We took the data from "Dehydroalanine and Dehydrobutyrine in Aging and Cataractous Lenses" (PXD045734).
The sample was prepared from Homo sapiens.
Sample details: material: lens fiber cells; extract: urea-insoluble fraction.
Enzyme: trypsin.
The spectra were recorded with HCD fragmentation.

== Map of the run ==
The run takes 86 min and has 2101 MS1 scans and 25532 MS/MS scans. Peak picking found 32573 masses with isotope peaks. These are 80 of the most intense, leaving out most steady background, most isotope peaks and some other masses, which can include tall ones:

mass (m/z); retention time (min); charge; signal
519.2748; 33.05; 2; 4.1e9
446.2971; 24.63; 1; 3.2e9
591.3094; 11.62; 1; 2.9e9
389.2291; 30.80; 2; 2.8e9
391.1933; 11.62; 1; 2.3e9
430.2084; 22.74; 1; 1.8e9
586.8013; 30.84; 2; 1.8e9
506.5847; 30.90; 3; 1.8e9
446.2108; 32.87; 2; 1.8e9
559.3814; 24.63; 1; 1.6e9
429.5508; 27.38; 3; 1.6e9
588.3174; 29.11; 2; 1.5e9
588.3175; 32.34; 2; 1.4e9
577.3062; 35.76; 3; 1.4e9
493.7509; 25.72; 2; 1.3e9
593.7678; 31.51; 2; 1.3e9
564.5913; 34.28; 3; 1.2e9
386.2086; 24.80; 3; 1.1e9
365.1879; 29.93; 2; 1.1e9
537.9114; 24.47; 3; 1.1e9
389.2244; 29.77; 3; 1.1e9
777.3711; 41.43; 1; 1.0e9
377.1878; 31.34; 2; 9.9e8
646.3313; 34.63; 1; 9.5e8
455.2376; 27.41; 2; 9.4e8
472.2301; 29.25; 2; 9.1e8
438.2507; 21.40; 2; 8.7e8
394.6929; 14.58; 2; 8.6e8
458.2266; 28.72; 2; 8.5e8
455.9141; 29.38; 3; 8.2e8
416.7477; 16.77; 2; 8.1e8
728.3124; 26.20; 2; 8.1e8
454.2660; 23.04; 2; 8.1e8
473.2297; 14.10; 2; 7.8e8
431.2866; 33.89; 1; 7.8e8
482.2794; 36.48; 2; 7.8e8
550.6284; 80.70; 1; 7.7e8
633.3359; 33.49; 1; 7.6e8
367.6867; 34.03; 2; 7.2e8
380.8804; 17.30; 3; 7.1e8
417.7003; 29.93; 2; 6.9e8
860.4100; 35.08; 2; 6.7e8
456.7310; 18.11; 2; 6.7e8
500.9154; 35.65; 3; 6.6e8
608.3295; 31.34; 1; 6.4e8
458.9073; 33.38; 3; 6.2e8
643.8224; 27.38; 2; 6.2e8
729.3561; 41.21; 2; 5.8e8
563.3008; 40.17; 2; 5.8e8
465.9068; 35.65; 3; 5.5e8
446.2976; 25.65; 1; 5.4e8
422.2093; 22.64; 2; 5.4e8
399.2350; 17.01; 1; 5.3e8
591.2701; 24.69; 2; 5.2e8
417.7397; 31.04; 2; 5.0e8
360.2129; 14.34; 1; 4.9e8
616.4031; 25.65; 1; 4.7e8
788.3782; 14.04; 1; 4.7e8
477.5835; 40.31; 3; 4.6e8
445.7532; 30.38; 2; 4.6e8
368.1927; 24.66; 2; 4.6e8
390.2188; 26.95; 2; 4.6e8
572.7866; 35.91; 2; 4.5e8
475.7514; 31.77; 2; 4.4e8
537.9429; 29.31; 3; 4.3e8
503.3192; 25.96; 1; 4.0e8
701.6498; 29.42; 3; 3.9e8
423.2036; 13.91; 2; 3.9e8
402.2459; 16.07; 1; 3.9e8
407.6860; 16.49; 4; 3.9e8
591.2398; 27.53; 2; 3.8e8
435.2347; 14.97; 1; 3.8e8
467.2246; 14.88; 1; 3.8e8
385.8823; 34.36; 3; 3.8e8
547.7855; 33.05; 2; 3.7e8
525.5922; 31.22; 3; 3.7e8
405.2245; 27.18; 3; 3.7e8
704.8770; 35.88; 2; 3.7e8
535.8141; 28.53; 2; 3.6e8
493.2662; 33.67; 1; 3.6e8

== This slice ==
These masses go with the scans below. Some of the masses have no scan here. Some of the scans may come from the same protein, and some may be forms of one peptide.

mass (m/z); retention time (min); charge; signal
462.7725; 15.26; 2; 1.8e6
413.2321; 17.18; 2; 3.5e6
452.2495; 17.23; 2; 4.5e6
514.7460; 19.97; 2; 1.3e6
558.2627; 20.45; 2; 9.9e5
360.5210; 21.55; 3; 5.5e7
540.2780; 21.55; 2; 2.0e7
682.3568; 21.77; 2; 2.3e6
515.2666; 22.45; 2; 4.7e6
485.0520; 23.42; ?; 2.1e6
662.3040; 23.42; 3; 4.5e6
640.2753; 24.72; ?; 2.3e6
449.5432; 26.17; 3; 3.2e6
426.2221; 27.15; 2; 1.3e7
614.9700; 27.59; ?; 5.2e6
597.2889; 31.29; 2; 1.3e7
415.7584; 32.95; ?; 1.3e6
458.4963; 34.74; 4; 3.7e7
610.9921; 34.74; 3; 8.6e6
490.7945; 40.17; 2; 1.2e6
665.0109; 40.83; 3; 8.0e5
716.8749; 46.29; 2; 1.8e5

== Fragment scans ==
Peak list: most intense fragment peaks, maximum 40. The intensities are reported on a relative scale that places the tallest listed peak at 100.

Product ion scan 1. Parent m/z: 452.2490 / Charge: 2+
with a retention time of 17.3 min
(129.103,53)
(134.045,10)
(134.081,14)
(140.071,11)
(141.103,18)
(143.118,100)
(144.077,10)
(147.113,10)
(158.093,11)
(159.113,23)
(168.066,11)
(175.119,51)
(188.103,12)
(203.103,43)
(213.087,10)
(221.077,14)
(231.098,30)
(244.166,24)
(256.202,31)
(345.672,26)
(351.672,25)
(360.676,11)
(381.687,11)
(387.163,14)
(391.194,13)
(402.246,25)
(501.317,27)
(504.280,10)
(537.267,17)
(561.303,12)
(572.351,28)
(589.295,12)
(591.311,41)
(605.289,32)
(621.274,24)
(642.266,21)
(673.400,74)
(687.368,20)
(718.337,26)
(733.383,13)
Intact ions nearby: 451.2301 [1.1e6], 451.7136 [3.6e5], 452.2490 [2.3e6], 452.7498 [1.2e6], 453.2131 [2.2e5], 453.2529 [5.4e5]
Shortlist:
- TQ[Deamidated]TAVVQR [secure]
Peak assignments:
158.093,y1-NH3
175.119,y1
203.103,a2
213.087,b2-H2O
231.098,b2
402.246,y3
501.317,y4
572.351,y5
673.400,y6

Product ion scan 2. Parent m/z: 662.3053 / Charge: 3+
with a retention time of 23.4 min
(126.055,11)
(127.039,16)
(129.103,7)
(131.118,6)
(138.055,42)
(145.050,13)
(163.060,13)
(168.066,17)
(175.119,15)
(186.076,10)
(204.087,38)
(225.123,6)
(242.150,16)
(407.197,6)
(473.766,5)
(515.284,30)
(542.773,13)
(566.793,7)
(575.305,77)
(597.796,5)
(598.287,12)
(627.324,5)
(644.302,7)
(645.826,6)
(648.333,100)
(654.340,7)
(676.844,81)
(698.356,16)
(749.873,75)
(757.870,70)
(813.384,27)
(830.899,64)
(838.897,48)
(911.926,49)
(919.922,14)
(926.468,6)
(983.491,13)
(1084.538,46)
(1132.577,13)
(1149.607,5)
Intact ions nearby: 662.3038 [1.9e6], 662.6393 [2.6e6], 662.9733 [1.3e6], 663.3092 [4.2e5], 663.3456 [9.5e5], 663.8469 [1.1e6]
Shortlist: no reliable match

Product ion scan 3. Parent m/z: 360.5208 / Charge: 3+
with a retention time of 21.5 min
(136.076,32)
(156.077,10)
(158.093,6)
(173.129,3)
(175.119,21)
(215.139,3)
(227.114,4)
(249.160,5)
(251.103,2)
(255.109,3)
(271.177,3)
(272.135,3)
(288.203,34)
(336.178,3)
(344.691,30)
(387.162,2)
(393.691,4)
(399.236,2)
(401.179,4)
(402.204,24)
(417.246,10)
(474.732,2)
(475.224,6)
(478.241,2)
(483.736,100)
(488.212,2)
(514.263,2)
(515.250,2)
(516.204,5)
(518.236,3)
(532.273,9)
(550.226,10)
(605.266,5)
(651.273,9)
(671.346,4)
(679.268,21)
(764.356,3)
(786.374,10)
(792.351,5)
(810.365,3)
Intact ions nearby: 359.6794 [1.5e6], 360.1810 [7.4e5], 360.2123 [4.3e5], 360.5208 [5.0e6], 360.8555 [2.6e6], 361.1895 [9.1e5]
Shortlist:
- IYDRDELR [secure]
Peak assignments:
136.076,Y immonium
158.093,y1-NH3
175.119,y1
249.160,a2
271.177,y2-NH3
272.135,internal DR
288.203,y2
336.178,y5-NH3++
344.691,y5++
387.162,internal DRD
393.691,y6-NH3++
399.236,y3-H2O
401.179,internal RDE
402.204,y6++
417.246,y3
474.732,y7-H2O++
475.224,y7-NH3++
483.736,y7++
514.263,y4-H2O
515.250,y4-NH3
516.204,internal DRDE
532.273,y4
550.226,internal YDRD
671.346,y5-NH3
764.356,a6
786.374,y6-NH3
792.351,b6

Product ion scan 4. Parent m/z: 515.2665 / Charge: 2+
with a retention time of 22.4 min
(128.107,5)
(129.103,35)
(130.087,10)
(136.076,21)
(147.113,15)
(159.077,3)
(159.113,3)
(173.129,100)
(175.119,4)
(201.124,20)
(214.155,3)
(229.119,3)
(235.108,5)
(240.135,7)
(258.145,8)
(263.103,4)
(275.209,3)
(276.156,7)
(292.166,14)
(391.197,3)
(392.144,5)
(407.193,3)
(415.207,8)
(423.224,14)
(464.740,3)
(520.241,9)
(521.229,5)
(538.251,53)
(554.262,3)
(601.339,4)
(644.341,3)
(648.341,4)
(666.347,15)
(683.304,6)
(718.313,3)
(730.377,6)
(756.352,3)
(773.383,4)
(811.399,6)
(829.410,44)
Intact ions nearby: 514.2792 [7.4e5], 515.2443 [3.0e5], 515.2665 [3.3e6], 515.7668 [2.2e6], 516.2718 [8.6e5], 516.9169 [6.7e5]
Shortlist:
- TVYKN[Deamidated]FEK [secure]
Peak assignments:
129.103,y1-H2O
130.087,y1-NH3
136.076,Y immonium
147.113,y1
173.129,a2
201.124,b2
235.108,internal N[Deamidated]F-CO
258.145,y2-H2O
263.103,internal N[Deamidated]F
276.156,y2
292.166,internal YK
391.197,internal KN[Deamidated]F
392.144,internal N[Deamidated]FE
407.193,internal YKN[Deamidated]
415.207,y6++
423.224,y3
464.740,y7++
520.241,y4-H2O
521.229,y4-NH3
538.251,y4
554.262,internal YKN[Deamidated]F
648.341,y5-H2O
666.347,y5
811.399,y6-H2O
829.410,y6

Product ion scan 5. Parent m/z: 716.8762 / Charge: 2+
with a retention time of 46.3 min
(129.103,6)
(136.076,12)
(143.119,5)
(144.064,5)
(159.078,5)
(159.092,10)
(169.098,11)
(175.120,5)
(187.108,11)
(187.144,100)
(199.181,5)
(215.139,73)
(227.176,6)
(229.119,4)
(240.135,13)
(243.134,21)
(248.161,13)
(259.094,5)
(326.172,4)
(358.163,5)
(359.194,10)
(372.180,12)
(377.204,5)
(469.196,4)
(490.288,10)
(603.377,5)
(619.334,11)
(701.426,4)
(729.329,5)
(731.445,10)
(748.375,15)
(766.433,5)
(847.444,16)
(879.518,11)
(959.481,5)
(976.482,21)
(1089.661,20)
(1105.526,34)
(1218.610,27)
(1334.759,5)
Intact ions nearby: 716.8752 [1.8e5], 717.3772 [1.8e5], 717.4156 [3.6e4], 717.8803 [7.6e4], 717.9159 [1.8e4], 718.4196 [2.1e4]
Shortlist:
- TLLEEVQ[Deamidated]ELETK [secure]
Peak assignments:
129.103,y1-H2O
187.144,a2
199.181,internal LL-CO
215.139,b2
227.176,internal LL
229.119,internal EV
243.134,internal LE
248.161,y2
259.094,internal EE
358.163,internal EEV
359.194,y3-H2O
372.180,internal LEE
377.204,y3
490.288,y4
619.334,y5
748.375,y6
847.444,y7
976.482,y8
1105.526,y9
1218.610,y10

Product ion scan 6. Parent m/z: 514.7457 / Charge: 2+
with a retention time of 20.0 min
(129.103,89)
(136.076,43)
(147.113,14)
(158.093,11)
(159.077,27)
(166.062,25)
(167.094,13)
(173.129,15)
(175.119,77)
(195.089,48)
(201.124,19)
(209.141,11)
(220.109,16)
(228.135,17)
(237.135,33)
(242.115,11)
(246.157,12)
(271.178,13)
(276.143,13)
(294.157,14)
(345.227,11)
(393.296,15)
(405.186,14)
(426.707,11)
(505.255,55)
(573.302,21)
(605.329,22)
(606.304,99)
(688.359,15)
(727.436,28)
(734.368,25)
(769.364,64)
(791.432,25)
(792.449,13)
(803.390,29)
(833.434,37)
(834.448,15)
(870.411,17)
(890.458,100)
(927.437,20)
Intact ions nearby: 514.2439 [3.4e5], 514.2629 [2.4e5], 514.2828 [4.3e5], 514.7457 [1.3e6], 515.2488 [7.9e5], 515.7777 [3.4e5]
Shortlist:
- TGTYTC[Carbamidomethyl]VAR [secure]
Peak assignments:
136.076,Y immonium
158.093,y1-NH3
159.077,b2
175.119,y1
242.115,b3-H2O
246.157,y2
345.227,y3
426.707,y7-H2O++
505.255,y4
606.304,y5
769.364,y6
870.411,y7
927.437,y8

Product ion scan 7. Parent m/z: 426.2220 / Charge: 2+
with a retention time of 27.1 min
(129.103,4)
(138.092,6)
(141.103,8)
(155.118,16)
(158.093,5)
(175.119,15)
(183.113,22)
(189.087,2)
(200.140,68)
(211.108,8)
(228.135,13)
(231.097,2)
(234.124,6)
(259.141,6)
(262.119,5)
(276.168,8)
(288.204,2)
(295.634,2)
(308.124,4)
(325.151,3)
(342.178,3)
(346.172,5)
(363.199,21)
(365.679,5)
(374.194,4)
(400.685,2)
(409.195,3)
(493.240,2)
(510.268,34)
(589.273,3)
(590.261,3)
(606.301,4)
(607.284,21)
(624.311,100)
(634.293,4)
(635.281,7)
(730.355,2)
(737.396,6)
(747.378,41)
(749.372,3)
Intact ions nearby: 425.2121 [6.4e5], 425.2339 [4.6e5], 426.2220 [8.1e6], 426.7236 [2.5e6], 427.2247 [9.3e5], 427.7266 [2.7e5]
Shortlist:
- NLNFSTR [secure]
Peak assignments:
158.093,y1-NH3
175.119,y1
189.087,internal ST
200.140,a2
211.108,b2-NH3
228.135,b2
234.124,internal NF-CO
259.141,y2-NH3
262.119,internal NF
276.168,y2
325.151,b3-NH3
342.178,b3
346.172,y3-NH3
363.199,y3
493.240,y4-NH3
510.268,y4
606.301,y5-H2O
607.284,y5-NH3
624.311,y5
737.396,y6

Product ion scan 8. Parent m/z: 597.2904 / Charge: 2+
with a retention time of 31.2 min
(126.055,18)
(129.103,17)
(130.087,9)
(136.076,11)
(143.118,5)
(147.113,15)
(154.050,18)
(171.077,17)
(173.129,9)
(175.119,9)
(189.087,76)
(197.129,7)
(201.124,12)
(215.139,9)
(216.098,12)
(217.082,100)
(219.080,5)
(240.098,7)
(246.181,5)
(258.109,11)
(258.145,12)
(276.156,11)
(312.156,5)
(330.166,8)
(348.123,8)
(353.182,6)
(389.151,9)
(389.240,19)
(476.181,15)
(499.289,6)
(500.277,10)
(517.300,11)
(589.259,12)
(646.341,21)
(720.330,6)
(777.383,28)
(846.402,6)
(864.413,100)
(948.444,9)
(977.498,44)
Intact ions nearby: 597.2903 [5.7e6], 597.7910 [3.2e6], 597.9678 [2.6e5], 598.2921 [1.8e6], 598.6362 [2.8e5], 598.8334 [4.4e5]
Shortlist:
- SQ[Deamidated]ISMEQLEK [secure]
Peak assignments:
129.103,y1-H2O
130.087,y1-NH3
147.113,y1
173.129,internal IS-CO
189.087,a2
201.124,internal IS
217.082,b2
219.080,internal SM
240.098,internal EQ-H2O
258.109,internal EQ
258.145,y2-H2O
276.156,y2
312.156,b3-H2O
330.166,b3
348.123,internal SME
389.151,internal MEQ
389.240,y3
476.181,internal SMEQ
499.289,y4-H2O
517.300,y4
646.341,y5
777.383,y6
846.402,y7-H2O
864.413,y7
977.498,y8

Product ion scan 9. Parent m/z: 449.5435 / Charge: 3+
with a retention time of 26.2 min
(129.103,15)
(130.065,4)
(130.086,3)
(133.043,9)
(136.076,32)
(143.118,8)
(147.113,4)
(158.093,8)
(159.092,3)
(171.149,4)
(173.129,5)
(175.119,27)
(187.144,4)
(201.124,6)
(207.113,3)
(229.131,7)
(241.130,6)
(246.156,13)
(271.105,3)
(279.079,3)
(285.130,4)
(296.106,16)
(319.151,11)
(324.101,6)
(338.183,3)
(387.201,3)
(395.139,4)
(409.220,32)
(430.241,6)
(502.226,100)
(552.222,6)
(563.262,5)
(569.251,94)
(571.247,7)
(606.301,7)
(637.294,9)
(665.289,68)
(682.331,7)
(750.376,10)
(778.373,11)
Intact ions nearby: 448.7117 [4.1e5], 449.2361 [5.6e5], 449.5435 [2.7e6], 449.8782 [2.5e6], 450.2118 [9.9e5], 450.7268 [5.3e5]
Shortlist:
- TREDYIC[Carbamidomethyl]YAR [secure]
Peak assignments:
133.043,C(cam) immonium
136.076,Y immonium
158.093,y1-NH3
175.119,y1
229.131,y2-NH3
241.130,b2-NH3
246.156,y2
285.130,y4++
296.106,internal C[Carbamidomethyl]Y-CO
324.101,internal C[Carbamidomethyl]Y
387.201,b3
395.139,internal C[Carbamidomethyl]YA
409.220,y3
502.226,b4
552.222,y4-NH3
569.251,y4
637.294,a5
665.289,b5
682.331,y5
750.376,a6
778.373,b6

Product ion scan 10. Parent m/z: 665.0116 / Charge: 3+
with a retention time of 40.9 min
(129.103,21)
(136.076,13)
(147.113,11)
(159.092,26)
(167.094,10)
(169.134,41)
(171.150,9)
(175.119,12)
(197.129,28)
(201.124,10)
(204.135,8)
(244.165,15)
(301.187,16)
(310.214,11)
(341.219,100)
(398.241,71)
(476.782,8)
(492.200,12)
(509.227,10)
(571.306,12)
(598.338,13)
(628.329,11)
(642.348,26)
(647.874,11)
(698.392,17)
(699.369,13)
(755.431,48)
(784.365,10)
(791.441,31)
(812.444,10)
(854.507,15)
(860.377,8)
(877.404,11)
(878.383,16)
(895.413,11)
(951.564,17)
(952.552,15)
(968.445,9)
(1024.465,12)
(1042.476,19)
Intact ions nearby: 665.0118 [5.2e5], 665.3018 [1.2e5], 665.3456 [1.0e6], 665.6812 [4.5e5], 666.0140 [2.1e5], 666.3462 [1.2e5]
Shortlist:
- QWH[Carbamidomethyl]LEGSFPVLATEPPK [uncertain]
- [Carbamidomethyl]-QWHLEGSFPVLATEPPK [outside chance]
These differ only in where the modification sits.
Peak assignments for the first candidate:
129.103,y1-H2O
147.113,y1
159.092,W immonium
169.134,internal PV-CO
197.129,internal PV
244.165,y2
310.214,internal PVL
341.219,y3
492.200,b3-NH3
509.227,b3
571.306,y5
642.348,y6
755.431,y7
854.507,y8
877.404,b7-H2O
878.383,b7-NH3
895.413,b7
1024.465,b8-H2O
1042.476,b8

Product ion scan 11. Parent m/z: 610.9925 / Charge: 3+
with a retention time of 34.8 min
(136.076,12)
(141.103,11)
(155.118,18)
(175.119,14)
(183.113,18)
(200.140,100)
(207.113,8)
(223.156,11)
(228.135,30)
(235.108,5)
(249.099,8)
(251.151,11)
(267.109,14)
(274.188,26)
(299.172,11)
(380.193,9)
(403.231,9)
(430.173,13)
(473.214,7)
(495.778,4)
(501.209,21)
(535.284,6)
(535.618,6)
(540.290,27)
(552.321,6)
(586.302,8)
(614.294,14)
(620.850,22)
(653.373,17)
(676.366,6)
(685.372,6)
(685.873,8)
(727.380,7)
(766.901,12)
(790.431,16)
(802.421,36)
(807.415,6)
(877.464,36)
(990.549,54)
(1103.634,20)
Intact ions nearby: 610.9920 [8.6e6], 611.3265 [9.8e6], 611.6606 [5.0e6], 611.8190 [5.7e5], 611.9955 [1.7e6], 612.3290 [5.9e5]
Shortlist:
- NIAYEHILSHLHEVR [secure]
Peak assignments:
136.076,Y immonium
175.119,y1
200.140,a2
207.113,internal AY-CO
223.156,internal HI-CO
228.135,b2
235.108,internal AY
249.099,internal EH-H2O
251.151,internal HI
267.109,internal EH
274.188,y2
299.172,b3
380.193,internal EHI
403.231,y3
430.173,internal YEH
495.778,y8++
501.209,internal AYEH
535.284,y13+++
535.618,y13+++ isotope
540.290,y4
552.321,y9++
620.850,y10++
653.373,y5
676.366,y11-H2O++
685.372,y11++
685.873,y11++ isotope
766.901,y12++
790.431,y6
802.421,y13++
877.464,y7
990.549,y8
1103.634,y9

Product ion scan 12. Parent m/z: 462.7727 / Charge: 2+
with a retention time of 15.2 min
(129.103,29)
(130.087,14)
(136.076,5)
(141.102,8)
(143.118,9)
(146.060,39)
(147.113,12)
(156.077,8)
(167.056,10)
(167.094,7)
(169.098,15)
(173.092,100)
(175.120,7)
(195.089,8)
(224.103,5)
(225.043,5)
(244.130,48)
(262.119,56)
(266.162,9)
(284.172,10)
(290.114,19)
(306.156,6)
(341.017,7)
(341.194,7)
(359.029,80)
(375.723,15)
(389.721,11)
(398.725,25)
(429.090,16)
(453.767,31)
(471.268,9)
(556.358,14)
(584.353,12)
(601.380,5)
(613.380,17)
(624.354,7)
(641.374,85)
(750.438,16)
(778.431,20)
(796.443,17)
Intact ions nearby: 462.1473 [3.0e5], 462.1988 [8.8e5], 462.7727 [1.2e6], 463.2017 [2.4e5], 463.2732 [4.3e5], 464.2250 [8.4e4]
Shortlist:
- RGGVTLGHK [secure]
Peak assignments:
129.103,y1-H2O
130.087,y1-NH3
147.113,y1
266.162,y2-H2O
284.172,y2
341.194,y3
389.721,b8++
453.767,p-H2O++
471.268,b5
556.358,a6
584.353,b6
613.380,a7
624.354,b7-NH3
641.374,b7
750.438,a8
778.431,b8

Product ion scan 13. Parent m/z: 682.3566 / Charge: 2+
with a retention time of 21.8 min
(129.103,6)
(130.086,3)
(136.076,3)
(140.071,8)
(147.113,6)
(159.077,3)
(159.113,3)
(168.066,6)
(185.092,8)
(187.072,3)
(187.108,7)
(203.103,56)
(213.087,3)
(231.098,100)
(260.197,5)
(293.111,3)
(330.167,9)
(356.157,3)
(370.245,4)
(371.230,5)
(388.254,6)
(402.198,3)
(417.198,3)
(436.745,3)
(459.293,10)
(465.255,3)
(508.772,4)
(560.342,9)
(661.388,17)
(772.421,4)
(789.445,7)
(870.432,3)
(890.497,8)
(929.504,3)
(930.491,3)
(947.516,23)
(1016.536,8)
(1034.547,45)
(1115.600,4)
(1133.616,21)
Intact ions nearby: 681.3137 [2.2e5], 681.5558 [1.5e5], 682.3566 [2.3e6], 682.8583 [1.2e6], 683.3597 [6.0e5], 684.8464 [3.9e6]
Shortlist:
- TEVSGTQTTAQLK [secure]
Peak assignments:
129.103,y1-H2O
130.086,y1-NH3
147.113,y1
159.077,internal GT
159.113,internal VS-CO
187.108,internal VS
203.103,a2
213.087,b2-H2O
231.098,b2
260.197,y2
330.167,b3
370.245,y3-H2O
371.230,y3-NH3
388.254,y3
402.198,internal QTTA
417.198,b4
436.745,y8-H2O++
459.293,y4
465.255,y9-H2O++
508.772,y10-H2O++
560.342,y5
661.388,y6
772.421,y7-NH3
789.445,y7
890.497,y8
929.504,y9-H2O
930.491,y9-NH3
947.516,y9
1016.536,y10-H2O
1034.547,y10
1115.600,y11-H2O
1133.616,y11

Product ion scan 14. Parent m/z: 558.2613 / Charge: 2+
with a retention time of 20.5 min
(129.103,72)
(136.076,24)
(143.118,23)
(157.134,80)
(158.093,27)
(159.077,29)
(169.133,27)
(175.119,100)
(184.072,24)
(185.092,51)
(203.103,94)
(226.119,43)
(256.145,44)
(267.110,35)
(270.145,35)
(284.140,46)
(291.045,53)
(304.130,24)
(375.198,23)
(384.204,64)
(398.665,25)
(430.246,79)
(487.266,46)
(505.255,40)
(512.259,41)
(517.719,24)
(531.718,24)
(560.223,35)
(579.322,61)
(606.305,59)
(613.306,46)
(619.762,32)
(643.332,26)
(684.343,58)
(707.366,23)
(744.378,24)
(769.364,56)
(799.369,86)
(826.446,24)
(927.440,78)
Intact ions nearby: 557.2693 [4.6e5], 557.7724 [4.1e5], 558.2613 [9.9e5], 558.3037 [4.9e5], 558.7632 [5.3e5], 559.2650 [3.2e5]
Relative to scan 6, this peptide measures about 87.03 Da heavier. Recurring here: that scan's y1, y4, y5, y6 and y8.
Shortlist:
- STGTYTC[Carbamidomethyl]VAR [secure]
Peak assignments:
136.076,Y immonium
158.093,y1-NH3
175.119,y1
505.255,y4
606.305,y5
769.364,y6
927.440,y8

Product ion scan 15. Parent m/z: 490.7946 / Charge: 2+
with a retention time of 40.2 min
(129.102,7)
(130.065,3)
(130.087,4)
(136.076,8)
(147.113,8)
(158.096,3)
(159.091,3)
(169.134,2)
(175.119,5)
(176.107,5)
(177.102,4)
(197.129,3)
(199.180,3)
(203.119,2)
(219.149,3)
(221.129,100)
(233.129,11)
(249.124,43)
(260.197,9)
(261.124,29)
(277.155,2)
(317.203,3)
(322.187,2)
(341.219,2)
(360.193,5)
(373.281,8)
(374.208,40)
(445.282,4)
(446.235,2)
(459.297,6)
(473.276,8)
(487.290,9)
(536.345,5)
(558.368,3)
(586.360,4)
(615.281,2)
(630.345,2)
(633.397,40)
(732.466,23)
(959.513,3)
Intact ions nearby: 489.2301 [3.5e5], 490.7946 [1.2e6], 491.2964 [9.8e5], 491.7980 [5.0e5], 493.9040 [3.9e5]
Shortlist:
- TFVPYLIK [secure]
Peak assignments:
129.102,y1-H2O
130.087,y1-NH3
136.076,Y immonium
147.113,y1
169.134,internal VP-CO
197.129,internal VP
221.129,a2
233.129,internal PY-CO
249.124,b2
260.197,y2
261.124,internal PY
277.155,internal YL
317.203,y5++
360.193,internal VPY
373.281,y3
374.208,internal PYL
473.276,internal VPYL
487.290,internal PYLI
536.345,y4
633.397,y5
732.466,y6

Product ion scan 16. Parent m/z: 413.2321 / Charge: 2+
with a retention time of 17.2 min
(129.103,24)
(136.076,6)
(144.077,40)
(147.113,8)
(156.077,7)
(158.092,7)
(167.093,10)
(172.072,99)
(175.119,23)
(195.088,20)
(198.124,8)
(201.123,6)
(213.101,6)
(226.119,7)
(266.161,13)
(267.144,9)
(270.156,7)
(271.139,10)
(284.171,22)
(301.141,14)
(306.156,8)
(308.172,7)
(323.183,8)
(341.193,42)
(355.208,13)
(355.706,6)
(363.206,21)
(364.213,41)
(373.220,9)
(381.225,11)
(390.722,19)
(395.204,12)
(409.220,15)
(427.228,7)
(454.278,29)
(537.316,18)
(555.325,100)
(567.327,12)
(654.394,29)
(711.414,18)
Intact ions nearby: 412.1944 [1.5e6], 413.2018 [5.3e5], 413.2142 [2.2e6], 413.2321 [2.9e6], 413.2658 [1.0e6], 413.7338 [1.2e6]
Compared with scan 12, the neutral mass is about 99.08 Da lighter. Shared peaks include that scan's y1, y2 and y3.
Shortlist:
- [Carbamidomethyl]-GGVTLGHK [probable]
Peak assignments:
129.103,y1-H2O
144.077,a2
147.113,y1
167.093,internal GH-CO
172.072,b2
195.088,internal GH
201.123,internal VT
266.161,y2-H2O
267.144,y2-NH3
271.139,b3
284.171,y2
308.172,internal LGH
323.183,y3-H2O
341.193,y3
409.220,internal TLGH
454.278,y4
537.316,y5-H2O
555.325,y5
654.394,y6
711.414,y7

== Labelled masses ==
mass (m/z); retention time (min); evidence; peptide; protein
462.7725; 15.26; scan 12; RGGVTLGHK; SORD
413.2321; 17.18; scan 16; [Carbamidomethyl]-GGVTLGHK; SORD
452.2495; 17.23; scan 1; TQ[Deamidated]TAVVQR; FLOT2
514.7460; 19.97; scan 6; TGTYTC[Carbamidomethyl]VAR; NRCAM
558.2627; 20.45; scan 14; STGTYTC[Carbamidomethyl]VAR; NRCAM
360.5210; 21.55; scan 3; IYDRDELR; CRYGB
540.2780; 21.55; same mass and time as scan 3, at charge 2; IYDRDELR; CRYGB
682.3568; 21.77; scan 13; TEVSGTQTTAQLK; NRCAM
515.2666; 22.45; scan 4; TVYKN[Deamidated]FEK; NRCAM
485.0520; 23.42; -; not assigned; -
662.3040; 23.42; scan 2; not assigned; -
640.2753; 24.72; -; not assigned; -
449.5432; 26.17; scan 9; TREDYIC[Carbamidomethyl]YAR; NRCAM
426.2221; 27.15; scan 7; NLNFSTR; NRCAM
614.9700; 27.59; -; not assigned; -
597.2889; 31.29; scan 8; SQ[Deamidated]ISMEQLEK; CA14
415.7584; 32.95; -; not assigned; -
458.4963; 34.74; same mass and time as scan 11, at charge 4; NIAYEHILSHLHEVR; CA14
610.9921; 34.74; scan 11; NIAYEHILSHLHEVR; CA14
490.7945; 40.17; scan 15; TFVPYLIK; NRCAM
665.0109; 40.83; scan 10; QWH[Carbamidomethyl]LEGSFPVLATEPPK (only a guess); CRYBB1, if the peptide is right
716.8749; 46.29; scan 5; TLLEEVQ[Deamidated]ELETK; ATP8A2

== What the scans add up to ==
- Scans 4, 6, 7, 9, 13, 14 and 15: 7 peptides of Neuronal cell adhesion molecule (NRCAM, Q92823). These scans cover residues 212-221, 316-323, 519-528, 698-710, 813-820 and 1017-1023 of its 1304 residues.
- Scans 8 and 11: 2 peptides of Carbonic anhydrase 14 (CA14, Q9ULX7). These scans cover residues 171-185 and 234-243 of its 337 residues.
- Scans 12 and 16: 2 peptides of Sorbitol dehydrogenase (SORD, Q00796). These scans cover residues 167-175 of its 357 residues.